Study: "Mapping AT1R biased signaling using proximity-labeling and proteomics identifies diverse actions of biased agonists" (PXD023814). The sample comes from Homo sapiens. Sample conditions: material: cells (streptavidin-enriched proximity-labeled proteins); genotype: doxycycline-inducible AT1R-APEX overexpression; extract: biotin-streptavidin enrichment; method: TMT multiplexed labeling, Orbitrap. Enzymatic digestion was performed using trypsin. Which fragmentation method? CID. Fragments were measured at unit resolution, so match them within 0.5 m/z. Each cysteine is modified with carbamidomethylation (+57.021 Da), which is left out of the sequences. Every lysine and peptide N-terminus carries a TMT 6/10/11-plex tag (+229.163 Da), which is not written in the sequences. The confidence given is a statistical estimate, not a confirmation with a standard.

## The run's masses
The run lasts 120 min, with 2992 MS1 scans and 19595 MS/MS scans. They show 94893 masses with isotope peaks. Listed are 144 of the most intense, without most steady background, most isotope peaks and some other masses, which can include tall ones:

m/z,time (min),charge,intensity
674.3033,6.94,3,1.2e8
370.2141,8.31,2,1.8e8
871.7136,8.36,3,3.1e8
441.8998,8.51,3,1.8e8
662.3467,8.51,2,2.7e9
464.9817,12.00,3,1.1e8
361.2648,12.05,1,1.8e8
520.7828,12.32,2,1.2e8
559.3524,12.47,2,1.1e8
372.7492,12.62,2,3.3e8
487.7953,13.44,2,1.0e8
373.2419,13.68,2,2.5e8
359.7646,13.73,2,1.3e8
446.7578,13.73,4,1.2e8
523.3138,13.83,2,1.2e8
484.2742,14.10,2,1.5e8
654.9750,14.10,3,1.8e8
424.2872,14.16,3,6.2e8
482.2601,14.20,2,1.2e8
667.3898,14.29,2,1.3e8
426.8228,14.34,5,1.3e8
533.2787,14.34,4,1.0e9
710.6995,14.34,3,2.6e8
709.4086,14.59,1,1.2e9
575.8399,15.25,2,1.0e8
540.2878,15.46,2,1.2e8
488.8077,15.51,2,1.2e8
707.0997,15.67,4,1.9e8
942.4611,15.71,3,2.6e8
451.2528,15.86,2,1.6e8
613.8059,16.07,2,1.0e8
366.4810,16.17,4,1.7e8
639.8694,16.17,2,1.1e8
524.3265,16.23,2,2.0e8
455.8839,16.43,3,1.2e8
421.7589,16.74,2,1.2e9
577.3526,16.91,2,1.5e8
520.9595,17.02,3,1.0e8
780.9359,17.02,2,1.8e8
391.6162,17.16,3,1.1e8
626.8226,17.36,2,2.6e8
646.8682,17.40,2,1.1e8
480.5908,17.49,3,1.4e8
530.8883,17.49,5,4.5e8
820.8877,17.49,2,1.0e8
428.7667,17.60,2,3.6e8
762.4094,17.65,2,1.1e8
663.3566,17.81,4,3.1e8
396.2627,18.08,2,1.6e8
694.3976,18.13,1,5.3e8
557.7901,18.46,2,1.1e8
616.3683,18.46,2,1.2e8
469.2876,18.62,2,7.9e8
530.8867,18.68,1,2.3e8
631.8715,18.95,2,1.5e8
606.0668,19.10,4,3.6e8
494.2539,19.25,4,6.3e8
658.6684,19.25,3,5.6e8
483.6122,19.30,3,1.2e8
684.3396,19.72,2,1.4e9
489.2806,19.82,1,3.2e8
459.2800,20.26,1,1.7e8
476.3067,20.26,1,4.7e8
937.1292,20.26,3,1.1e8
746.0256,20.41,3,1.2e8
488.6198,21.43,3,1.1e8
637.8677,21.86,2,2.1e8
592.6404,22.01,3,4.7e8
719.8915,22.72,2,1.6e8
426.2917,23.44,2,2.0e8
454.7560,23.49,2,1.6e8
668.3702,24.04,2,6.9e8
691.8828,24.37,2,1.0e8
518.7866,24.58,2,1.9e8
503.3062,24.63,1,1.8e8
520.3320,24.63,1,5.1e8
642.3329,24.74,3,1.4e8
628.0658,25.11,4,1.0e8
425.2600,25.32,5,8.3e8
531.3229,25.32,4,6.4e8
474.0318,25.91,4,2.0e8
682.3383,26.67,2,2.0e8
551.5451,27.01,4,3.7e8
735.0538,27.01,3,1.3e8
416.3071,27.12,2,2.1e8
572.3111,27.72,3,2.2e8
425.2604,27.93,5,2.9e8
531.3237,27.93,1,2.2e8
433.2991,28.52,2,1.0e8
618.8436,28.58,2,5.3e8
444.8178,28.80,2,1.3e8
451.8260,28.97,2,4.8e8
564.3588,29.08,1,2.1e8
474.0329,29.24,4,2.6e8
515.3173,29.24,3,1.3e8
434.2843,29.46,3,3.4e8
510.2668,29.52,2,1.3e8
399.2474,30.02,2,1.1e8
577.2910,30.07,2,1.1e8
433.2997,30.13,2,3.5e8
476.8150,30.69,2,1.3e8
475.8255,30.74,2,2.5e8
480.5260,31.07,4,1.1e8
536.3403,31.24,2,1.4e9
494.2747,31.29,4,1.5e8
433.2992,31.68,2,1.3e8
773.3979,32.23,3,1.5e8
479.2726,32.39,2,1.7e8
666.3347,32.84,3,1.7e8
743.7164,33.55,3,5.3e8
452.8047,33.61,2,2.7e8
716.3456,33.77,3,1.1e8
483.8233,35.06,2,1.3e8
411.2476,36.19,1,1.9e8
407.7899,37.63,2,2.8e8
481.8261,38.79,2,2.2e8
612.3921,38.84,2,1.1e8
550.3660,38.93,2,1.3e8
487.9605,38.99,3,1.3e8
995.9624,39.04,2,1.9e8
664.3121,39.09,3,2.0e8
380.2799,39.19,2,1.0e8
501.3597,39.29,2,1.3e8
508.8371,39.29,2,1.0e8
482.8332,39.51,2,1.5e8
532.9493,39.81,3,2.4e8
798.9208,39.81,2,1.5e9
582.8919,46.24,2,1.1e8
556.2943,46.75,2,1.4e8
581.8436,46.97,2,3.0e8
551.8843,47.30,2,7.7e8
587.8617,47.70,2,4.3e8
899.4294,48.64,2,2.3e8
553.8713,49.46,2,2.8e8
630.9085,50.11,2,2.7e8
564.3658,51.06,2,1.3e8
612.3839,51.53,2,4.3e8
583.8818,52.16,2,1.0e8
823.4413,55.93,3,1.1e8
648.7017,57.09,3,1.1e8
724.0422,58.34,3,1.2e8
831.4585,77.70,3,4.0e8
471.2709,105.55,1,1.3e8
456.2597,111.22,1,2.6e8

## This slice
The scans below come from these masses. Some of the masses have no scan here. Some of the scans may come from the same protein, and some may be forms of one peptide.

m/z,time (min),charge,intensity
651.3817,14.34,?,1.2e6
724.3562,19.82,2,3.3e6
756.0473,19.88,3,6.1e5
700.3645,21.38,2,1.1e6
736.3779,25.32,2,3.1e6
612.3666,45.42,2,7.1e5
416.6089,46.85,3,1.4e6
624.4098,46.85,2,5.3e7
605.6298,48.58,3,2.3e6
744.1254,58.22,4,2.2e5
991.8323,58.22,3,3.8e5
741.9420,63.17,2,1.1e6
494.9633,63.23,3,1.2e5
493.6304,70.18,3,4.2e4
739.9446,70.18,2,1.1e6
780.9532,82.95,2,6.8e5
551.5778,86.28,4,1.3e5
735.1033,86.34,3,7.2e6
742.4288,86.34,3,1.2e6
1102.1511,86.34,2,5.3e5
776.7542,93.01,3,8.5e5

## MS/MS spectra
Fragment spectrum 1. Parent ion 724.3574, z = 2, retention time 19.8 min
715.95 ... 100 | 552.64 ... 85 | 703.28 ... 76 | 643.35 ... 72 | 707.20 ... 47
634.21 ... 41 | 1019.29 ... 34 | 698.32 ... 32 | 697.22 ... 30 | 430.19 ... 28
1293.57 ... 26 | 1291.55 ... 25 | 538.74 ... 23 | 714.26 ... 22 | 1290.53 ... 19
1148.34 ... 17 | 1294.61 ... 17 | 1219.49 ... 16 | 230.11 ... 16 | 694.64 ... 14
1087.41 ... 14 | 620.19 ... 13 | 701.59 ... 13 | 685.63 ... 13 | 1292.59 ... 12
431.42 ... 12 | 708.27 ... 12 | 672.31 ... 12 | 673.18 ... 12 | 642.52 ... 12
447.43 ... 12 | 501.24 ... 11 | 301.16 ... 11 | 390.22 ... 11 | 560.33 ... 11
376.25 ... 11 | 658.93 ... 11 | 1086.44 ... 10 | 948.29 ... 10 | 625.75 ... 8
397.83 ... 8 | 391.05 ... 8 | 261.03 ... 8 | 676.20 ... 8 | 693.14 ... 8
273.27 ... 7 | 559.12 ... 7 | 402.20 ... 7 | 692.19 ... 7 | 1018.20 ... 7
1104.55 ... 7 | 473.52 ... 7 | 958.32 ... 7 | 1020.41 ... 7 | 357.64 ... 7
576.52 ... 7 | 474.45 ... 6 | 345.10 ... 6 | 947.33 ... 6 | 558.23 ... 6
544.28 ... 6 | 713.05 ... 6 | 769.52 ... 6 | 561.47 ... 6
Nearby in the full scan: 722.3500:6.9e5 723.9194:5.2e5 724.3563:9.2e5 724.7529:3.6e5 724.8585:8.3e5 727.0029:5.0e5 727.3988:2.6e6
Fragment assignments: 273.27 a1; 301.16 b1; 345.10 y2; 402.20 a2; 430.19 b2; 501.24 b3; 552.64 b8^2; 558.23 b4; 634.21 b9^2; 714.26 b5; 947.33 y7; 1086.44 b8-NH3
Sequences that fit:
1. AEAGRPYEYY 0.99
Protein: Ephrin-B1 (EFNB1, P98172)

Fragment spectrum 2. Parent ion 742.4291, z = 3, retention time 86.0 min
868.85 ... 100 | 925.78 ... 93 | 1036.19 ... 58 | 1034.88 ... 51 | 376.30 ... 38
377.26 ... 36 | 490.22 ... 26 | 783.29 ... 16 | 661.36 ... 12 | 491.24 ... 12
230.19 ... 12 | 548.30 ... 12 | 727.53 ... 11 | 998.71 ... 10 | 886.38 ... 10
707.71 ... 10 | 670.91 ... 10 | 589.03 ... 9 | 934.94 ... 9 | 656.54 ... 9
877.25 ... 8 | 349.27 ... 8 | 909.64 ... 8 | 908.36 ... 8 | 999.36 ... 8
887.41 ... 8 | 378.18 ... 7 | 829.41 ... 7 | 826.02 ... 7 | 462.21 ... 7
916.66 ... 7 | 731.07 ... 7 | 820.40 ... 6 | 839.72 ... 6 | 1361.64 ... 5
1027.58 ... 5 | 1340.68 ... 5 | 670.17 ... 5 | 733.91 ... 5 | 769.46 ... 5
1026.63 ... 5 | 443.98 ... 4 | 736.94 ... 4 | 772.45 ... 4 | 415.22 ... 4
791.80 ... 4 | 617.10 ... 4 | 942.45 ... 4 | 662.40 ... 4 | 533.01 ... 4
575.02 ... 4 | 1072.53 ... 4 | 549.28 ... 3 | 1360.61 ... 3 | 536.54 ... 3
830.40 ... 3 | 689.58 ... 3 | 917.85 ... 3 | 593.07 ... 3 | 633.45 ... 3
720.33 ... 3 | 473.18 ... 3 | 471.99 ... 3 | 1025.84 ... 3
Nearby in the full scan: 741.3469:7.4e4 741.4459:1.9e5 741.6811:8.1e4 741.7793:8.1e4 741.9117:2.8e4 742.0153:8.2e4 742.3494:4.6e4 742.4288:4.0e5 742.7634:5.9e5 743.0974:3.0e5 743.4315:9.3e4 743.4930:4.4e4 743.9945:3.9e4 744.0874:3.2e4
Fragment assignments: no assignments
Sequences that fit: no peptide assigned

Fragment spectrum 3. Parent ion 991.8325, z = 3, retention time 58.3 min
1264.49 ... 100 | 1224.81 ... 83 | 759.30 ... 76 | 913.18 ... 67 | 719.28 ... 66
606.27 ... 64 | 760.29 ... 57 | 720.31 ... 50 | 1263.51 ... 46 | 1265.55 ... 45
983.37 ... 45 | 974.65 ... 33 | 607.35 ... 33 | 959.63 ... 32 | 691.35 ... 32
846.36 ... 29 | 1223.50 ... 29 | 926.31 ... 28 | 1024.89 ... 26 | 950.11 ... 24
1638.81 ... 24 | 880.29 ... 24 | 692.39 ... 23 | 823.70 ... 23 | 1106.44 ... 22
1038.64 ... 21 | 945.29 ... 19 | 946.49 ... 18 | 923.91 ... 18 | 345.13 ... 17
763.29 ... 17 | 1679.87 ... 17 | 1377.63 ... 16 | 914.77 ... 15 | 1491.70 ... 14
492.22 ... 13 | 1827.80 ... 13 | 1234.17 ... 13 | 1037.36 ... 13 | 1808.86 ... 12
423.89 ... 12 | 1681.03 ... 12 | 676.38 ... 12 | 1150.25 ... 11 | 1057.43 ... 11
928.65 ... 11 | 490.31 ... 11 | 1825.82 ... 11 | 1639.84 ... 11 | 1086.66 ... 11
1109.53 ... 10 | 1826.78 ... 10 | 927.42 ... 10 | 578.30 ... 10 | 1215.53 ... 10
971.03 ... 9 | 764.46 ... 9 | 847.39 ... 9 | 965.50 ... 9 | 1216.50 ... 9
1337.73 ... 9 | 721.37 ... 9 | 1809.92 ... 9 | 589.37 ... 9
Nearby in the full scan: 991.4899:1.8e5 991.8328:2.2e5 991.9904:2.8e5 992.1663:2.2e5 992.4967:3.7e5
Fragment assignments: 423.89 b5^2; 490.31 y2; 589.37 y3; 676.38 y4; 759.30 b11^2; 763.29 y5; 764.46 y5+i; 823.70 b12^2; 846.36 b5; 847.39 b5+i; 880.29 b13^2; 923.91 b14^2; 926.31 y6 or b6-NH3; 950.11 b15-H2O^2; 965.50 y15^2; 1024.89 b16^2; 1057.43 y7; 1106.44 b17^2; 1215.53 y9; 1216.50 y9+i; 1827.80 b14-H2O
Sequences that fit:
1. SREEDPTLTEEEISAMYSSVNK 0.99
Protein: Phosphoprotein associated with glycosphingolipid-enriched microdomains 1 (PAG1, Q9NWQ8)

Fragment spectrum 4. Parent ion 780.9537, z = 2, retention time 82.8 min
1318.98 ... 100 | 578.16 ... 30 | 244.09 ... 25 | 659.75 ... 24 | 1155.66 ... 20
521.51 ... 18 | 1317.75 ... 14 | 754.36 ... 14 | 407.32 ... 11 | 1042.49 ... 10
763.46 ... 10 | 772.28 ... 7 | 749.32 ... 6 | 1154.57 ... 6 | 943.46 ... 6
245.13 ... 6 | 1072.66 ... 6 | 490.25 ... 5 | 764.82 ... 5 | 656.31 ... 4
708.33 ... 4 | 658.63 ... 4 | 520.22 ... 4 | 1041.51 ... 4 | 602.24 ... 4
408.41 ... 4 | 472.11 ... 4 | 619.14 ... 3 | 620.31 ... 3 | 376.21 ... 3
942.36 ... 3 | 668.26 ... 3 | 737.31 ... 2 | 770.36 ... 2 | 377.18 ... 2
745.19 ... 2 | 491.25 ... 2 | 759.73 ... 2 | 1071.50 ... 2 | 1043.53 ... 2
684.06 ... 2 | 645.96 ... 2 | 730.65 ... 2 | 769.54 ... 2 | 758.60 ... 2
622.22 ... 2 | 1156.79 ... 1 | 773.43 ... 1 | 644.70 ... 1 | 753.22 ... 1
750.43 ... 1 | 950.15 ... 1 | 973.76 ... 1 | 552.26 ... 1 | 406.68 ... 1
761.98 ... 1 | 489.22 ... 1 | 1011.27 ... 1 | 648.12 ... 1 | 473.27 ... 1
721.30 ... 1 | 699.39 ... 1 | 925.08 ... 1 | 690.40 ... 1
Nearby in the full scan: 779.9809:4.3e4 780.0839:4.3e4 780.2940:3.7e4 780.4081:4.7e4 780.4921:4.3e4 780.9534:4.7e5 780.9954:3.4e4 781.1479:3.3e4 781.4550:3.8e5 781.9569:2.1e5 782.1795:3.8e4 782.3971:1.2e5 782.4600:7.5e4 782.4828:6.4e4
Fragment assignments: 244.09 y2; 377.18 b1; 407.32 y3; 408.41 y3+i; 472.11 b2-H2O; 473.27 b2-H2O+i; 490.25 b2; 491.25 b2+i; 520.22 y4; 602.24 y5-NH3; 754.36 b5-H2O; 942.36 b7; 1041.51 b8; 1154.57 b9; 1317.75 b10
Sequences that fit:
1. FLPGQGLVLYPQ 0.99
Protein: Ephrin-B2 (EFNB2, P52799)

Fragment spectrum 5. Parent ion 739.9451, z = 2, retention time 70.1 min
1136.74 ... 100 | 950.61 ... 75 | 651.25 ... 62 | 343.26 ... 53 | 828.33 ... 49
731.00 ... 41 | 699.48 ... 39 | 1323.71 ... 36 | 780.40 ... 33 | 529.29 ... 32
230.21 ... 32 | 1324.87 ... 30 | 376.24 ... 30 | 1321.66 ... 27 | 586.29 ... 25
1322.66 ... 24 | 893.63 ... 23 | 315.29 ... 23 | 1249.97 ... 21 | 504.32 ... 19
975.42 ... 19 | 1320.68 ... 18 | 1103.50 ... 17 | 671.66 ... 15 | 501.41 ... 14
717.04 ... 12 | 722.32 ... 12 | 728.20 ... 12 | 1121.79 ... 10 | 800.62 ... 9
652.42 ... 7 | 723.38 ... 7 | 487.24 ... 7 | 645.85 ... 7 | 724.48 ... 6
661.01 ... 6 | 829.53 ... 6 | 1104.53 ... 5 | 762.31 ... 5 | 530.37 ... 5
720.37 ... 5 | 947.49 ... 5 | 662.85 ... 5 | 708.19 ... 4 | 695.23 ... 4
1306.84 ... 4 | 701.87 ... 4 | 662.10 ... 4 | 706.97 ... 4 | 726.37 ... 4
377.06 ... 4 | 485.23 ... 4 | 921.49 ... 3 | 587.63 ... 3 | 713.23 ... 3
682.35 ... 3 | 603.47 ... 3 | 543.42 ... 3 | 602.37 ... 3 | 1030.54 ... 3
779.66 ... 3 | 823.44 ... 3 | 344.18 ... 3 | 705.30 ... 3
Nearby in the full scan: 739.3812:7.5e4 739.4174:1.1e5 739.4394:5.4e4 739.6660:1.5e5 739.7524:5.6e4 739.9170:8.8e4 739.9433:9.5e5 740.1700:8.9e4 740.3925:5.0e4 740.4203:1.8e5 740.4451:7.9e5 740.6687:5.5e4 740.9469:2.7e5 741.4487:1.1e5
Fragment assignments: 315.29 a1; 343.26 b1; 376.24 y1; 377.06 y1+i; 487.24 y2-NH3; 501.41 a2; 504.32 y2; 529.29 b2; 530.37 b2+i; 586.29 b3; 651.25 y3; 652.42 y3+i; 699.48 b4; 731.00 parent-H2O^2; 762.31 y4-H2O; 780.40 y4; 828.33 b5; 829.53 b5+i; 893.63 y5; 947.49 a6; 950.61 y6; 975.42 b6; 1103.50 b7; 1104.53 b7+i; 1136.74 y7
Sequences that fit:
1. LWGLEFQK 0.99
Protein: Ephrin-B2 (EFNB2, P52799)

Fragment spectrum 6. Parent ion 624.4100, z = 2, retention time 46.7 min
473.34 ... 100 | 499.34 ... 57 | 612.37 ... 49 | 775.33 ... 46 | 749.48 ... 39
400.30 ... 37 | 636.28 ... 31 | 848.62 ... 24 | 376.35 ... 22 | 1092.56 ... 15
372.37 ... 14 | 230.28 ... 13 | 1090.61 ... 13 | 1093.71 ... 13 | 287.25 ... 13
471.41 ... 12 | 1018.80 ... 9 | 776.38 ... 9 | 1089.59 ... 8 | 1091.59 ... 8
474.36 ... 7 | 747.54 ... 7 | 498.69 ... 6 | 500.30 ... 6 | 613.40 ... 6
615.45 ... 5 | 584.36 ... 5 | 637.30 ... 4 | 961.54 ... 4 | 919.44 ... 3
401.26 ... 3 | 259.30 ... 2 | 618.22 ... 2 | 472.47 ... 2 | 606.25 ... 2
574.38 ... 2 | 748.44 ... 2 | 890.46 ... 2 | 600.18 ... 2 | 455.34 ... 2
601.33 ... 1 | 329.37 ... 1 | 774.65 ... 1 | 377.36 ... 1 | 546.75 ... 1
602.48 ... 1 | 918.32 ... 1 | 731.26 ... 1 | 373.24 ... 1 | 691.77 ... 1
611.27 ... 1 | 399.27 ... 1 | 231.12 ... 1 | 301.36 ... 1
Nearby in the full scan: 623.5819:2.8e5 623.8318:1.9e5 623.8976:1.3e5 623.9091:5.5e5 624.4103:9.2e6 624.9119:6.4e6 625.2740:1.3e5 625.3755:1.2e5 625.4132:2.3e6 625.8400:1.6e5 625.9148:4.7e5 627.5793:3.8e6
Fragment assignments: 259.30 a1; 287.25 b1; 372.37 a2; 376.35 y1; 377.36 y1+i; 400.30 b2; 401.26 b2+i; 471.41 a3; 473.34 y2; 474.36 y2+i; 499.34 b3; 500.30 b3+i; 584.36 a4; 612.37 b4; 613.40 b4+i; 615.45 parent-H2O^2; 636.28 y3; 637.30 y3+i; 747.54 a5; 749.48 y4; 775.33 b5; 776.38 b5+i; 848.62 y5; 961.54 y6
Sequences that fit:
1. GLVIYPK 0.99
Protein: Ephrin-B1 (EFNB1, P98172)

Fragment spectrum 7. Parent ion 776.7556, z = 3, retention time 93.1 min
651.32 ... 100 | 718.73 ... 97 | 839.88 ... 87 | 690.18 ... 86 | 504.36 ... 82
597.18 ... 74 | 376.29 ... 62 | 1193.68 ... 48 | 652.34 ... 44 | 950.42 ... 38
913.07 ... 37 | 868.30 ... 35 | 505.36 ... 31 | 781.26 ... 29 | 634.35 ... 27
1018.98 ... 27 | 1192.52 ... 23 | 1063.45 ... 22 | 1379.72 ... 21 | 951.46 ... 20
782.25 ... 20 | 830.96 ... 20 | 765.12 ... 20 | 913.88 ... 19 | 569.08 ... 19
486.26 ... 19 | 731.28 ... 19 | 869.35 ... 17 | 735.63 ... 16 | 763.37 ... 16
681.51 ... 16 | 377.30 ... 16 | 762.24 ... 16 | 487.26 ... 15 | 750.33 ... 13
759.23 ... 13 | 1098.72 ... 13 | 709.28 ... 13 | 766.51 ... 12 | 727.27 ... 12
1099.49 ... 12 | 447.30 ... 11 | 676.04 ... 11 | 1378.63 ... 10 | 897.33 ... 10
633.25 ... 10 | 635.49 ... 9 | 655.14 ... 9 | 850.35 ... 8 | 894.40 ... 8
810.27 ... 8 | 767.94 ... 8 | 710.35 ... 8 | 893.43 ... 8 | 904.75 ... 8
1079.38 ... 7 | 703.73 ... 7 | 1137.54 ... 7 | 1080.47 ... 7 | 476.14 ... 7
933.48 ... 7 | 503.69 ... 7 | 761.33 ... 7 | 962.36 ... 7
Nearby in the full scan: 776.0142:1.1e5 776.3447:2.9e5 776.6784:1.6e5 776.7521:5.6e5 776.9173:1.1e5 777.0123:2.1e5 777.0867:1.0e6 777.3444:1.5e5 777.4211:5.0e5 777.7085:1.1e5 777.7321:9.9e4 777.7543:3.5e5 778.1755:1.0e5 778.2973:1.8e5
Against scan 5, this peptide measures about 849.37 Da heavier. Shared peaks include that scan's y1, y2, y3, y5 and y6. Shifted by that mass: that scan's b1 to 1192.52 (b8 here), b2 to 1378.63 (b9 here).
Fragment assignments: 376.29 y1; 447.30 y5^2; 486.26 y2-H2O; 504.36 y2; 505.36 y2+i; 569.08 y7^2; 597.18 b8^2; 633.25 y3-H2O; 634.35 b3; 635.49 b3+i; 651.32 y3; 652.34 y3+i; 690.18 b9^2; 709.28 b10-H2O^2; 718.73 b10^2; 731.28 y10^2; 763.37 y4-NH3 or b4-H2O; 781.26 b4; 839.88 b12^2; 850.35 b5-H2O; 868.30 b5; 869.35 b5+i; 893.43 y5; 913.07 b13^2; 933.48 y6-NH3; 950.42 y6; 951.46 y6+i; 1079.38 b7; 1192.52 b8; 1378.63 b9
Sequences that fit:
1. FQEFSPNLWGLEFQK 0.99
Protein: Ephrin-B2 (EFNB2, P52799)

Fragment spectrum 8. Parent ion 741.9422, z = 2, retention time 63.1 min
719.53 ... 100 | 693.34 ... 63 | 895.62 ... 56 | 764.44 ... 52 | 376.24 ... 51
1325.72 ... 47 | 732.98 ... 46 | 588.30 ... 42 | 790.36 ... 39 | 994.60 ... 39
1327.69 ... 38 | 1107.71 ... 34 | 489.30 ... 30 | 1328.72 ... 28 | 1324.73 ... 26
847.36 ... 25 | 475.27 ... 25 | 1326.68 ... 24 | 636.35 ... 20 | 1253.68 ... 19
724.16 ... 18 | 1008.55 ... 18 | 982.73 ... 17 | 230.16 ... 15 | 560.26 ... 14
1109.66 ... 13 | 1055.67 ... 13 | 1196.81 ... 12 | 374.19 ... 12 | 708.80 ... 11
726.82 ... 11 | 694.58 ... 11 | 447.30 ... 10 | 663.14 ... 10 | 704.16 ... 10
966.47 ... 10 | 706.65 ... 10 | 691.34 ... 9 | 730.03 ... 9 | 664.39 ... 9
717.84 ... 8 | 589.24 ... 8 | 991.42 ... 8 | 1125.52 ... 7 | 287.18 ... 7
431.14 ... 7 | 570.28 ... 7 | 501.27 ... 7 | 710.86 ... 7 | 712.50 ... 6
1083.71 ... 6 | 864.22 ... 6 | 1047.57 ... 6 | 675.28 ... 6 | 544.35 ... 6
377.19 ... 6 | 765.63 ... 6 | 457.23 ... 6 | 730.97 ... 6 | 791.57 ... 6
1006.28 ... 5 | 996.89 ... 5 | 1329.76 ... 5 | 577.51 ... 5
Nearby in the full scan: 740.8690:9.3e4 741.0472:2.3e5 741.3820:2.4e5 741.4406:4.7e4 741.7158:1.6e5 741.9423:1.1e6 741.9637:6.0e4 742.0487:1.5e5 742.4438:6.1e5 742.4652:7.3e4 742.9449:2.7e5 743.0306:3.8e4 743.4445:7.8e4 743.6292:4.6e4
Fragment assignments: 287.18 b1; 374.19 b2; 376.24 y1; 377.19 y1+i; 447.30 a3; 457.23 b3-H2O; 475.27 b3; 489.30 y2; 560.26 a4; 570.28 b4-H2O; 588.30 b4; 589.24 b4+i; 636.35 y3; 691.34 a5; 693.34 y4; 719.53 b5; 732.98 parent-H2O^2; 764.44 y5; 765.63 y5+i; 790.36 b6; 847.36 b7; 895.62 y6; 966.47 a8; 994.60 b8; 1008.55 y7; 1107.71 b9; 1109.66 y8; 1196.81 y9
Sequences that fit:
1. GSTLMAGFLK 0.99
Protein: Sodium/myo-inositol cotransporter (SLC5A3, P53794)

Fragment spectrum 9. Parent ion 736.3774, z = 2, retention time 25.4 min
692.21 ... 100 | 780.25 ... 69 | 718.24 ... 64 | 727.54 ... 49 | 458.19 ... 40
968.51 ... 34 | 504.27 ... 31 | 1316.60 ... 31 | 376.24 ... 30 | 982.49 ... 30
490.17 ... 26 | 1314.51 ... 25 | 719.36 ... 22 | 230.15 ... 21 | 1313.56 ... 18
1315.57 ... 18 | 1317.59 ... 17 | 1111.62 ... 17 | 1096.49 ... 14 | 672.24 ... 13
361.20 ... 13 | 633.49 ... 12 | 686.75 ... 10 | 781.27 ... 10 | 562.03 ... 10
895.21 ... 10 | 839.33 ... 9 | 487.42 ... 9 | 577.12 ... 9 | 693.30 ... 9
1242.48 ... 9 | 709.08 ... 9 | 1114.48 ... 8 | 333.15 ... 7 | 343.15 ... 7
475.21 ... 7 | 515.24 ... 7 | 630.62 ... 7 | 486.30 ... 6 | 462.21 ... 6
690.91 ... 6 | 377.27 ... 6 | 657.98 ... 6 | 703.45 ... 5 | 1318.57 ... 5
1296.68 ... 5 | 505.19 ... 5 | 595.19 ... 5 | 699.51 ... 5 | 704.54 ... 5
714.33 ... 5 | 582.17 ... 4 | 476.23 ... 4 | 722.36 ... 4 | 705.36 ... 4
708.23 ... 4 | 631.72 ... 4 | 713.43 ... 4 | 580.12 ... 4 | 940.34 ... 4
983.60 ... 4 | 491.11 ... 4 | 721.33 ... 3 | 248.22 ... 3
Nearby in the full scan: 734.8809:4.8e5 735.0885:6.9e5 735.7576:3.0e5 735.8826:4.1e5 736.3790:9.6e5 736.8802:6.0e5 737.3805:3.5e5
Fragment assignments: 333.15 a1; 361.20 b1; 376.24 y1; 377.27 y1+i; 462.21 a2; 486.30 y2-H2O; 487.42 y2-NH3; 490.17 b2; 491.11 b2+i; 504.27 y2; 505.19 y2+i; 577.12 b3; 633.49 y3; 692.21 b4; 693.30 b4+i; 727.54 parent-H2O^2; 780.25 y4; 781.27 y4+i; 839.33 b5; 895.21 y5; 940.34 a6; 968.51 b6; 982.49 y6; 983.60 y6+i; 1096.49 b7; 1111.62 y7
Sequences that fit:
1. MESDFEQK 0.99
Protein: Protein diaphanous homolog 1 (DIAPH1, O60610)

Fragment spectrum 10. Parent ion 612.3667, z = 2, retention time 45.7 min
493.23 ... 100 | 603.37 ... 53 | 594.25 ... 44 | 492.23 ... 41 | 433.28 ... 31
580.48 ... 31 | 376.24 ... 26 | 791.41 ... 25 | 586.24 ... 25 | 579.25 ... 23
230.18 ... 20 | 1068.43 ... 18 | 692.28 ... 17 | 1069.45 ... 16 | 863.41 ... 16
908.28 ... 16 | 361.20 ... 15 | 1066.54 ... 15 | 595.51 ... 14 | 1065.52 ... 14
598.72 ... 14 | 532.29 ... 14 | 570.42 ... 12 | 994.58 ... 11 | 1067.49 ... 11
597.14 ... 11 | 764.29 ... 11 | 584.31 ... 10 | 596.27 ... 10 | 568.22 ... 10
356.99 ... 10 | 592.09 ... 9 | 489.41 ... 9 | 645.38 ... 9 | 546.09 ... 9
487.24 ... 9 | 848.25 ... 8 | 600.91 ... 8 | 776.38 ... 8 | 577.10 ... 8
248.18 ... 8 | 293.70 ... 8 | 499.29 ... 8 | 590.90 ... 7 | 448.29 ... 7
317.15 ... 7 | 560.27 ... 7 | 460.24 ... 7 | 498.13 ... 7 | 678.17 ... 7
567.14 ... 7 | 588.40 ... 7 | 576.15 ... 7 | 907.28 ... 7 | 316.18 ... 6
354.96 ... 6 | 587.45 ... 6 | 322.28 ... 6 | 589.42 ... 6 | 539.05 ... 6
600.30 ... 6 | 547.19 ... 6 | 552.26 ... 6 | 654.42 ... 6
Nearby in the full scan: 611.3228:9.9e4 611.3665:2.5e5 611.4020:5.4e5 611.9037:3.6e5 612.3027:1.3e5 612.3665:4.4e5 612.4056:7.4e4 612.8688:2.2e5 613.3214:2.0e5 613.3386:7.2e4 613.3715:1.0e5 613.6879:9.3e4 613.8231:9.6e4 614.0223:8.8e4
Fragment assignments: 361.20 b1; 376.24 y1; 433.28 y2; 448.29 b2; 532.29 y3; 579.25 b3; 603.37 parent-H2O^2; 645.38 y4; 692.28 b4; 776.38 y5; 791.41 b5; 863.41 y6
Sequences that fit:
1. MSMLVGK 0.99
Protein: Colorectal mutant cancer protein (MCC, P23508)

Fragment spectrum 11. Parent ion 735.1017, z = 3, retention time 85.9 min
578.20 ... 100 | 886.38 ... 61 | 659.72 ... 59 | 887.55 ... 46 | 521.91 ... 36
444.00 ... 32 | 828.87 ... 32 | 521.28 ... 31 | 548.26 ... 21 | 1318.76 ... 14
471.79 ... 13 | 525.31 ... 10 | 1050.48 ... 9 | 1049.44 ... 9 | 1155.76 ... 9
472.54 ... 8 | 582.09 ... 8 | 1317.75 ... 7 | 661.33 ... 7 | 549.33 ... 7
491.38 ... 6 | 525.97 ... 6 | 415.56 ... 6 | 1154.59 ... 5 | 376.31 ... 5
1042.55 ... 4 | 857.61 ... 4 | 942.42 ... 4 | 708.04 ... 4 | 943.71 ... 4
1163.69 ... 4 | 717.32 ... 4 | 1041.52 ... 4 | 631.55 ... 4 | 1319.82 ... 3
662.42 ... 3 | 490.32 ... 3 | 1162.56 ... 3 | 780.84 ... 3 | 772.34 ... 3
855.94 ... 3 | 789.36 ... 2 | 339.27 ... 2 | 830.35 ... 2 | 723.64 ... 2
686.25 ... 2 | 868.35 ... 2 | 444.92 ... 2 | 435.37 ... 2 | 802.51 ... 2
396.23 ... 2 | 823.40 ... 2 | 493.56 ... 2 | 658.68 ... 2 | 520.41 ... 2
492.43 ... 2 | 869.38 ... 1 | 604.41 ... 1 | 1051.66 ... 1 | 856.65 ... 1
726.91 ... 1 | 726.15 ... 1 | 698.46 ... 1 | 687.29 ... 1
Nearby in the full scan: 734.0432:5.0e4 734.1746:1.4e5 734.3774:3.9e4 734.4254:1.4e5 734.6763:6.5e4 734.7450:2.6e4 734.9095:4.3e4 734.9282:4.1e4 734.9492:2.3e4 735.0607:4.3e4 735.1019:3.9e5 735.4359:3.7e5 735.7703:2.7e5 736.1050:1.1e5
Compared with scan 4, the neutral mass is about 642.39 Da heavier. Shared peaks include that scan's b2, b7, b8, b9 and b10. Shifted by that mass: scan 4's y2 to 886.38 (y6 here), y3 to 1049.44 (y7 here), y4 to 1162.56 (y8 here).
Fragment assignments: 376.31 y1; 444.00 y6^2; 471.79 b7^2; 490.32 b2; 491.38 y2; 492.43 y2+i; 521.28 b8^2; 525.31 y7^2; 548.26 y3; 549.33 y3+i; 578.20 b9^2; 582.09 y8^2; 631.55 y9^2; 659.72 b10^2; 661.33 y4; 662.42 y4+i; 789.36 y5; 828.87 b13^2; 868.35 y6-H2O; 869.38 y6-H2O+i; 886.38 y6; 942.42 b7; 1041.52 b8; 1049.44 y7; 1154.59 b9; 1162.56 y8; 1317.75 b10
Sequences that fit:
1. FLPGQGLVLYPQIGDK 0.99
Protein: Ephrin-B2 (EFNB2, P52799)

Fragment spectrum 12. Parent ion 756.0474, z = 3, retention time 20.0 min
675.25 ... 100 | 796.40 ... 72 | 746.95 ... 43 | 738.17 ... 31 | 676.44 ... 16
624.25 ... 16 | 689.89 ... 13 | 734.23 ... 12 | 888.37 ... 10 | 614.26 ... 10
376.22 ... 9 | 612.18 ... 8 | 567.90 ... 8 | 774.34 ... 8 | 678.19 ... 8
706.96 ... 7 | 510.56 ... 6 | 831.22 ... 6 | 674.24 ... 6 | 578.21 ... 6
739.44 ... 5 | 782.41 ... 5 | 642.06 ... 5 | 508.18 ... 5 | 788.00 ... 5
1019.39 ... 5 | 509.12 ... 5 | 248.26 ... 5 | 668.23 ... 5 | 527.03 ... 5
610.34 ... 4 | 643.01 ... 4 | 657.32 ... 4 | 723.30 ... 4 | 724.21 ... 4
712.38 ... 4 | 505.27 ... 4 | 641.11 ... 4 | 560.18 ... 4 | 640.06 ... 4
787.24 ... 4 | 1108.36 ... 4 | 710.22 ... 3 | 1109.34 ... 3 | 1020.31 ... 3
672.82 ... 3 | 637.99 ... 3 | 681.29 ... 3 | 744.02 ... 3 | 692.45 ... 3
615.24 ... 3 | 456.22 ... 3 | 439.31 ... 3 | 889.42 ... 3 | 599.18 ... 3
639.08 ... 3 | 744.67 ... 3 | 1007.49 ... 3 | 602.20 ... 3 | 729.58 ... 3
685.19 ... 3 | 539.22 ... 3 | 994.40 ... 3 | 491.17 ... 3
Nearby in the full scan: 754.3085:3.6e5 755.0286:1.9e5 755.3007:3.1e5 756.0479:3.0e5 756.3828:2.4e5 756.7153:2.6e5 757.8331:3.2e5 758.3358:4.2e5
Fragment assignments: 376.22 y1; 491.17 y2; 560.18 y3-H2O; 567.90 b8^2; 578.21 y3; 624.25 b9^2 or y9^2; 657.32 y4-H2O; 675.25 y4; 676.44 y4+i; 689.89 b10^2; 738.17 b11-H2O^2 or b11-NH3^2; 746.95 b11^2; 774.34 y5; 796.40 b12^2; 888.37 y6; 889.42 y6+i; 1019.39 y7
Sequences that fit:
1. QHSGDHENLMNVPSDK 0.99
Protein: Phosphoprotein associated with glycosphingolipid-enriched microdomains 1 (PAG1, Q9NWQ8)

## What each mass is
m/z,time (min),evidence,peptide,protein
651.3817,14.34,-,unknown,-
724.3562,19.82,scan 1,AEAGRPYEYY,EFNB1
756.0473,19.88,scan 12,QHSGDHENLMNVPSDK,PAG1
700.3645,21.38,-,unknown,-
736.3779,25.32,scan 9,MESDFEQK,DIAPH1
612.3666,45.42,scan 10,MSMLVGK,MCC
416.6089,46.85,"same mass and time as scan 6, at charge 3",GLVIYPK,EFNB1
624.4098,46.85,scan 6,GLVIYPK,EFNB1
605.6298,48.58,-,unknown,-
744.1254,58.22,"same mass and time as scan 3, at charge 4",SREEDPTLTEEEISAMYSSVNK,PAG1
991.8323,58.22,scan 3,SREEDPTLTEEEISAMYSSVNK,PAG1
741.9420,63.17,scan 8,GSTLMAGFLK,SLC5A3
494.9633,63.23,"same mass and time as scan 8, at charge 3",GSTLMAGFLK,SLC5A3
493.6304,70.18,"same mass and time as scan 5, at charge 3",LWGLEFQK,EFNB2
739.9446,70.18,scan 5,LWGLEFQK,EFNB2
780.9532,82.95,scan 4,FLPGQGLVLYPQ,EFNB2
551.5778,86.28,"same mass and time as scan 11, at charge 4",FLPGQGLVLYPQIGDK,EFNB2
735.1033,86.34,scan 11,FLPGQGLVLYPQIGDK,EFNB2
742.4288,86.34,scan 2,unknown,-
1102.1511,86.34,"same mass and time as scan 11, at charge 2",FLPGQGLVLYPQIGDK,EFNB2
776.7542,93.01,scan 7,FQEFSPNLWGLEFQK,EFNB2

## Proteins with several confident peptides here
- Scans 1 and 6: 2 peptides of Ephrin-B1 (EFNB1, P98172). These scans cover residues 49-55 and 67-76 of its 346 residues.
- Scans 3 and 12: 2 peptides of Phosphoprotein associated with glycosphingolipid-enriched microdomains 1 (PAG1, Q9NWQ8). These scans cover residues 48-63 and 301-322 of its 432 residues.
- Scans 4, 5, 7 and 11: 4 peptides of Ephrin-B2 (EFNB2, P52799). These scans cover residues 42-57 and 114-128 of its 333 residues.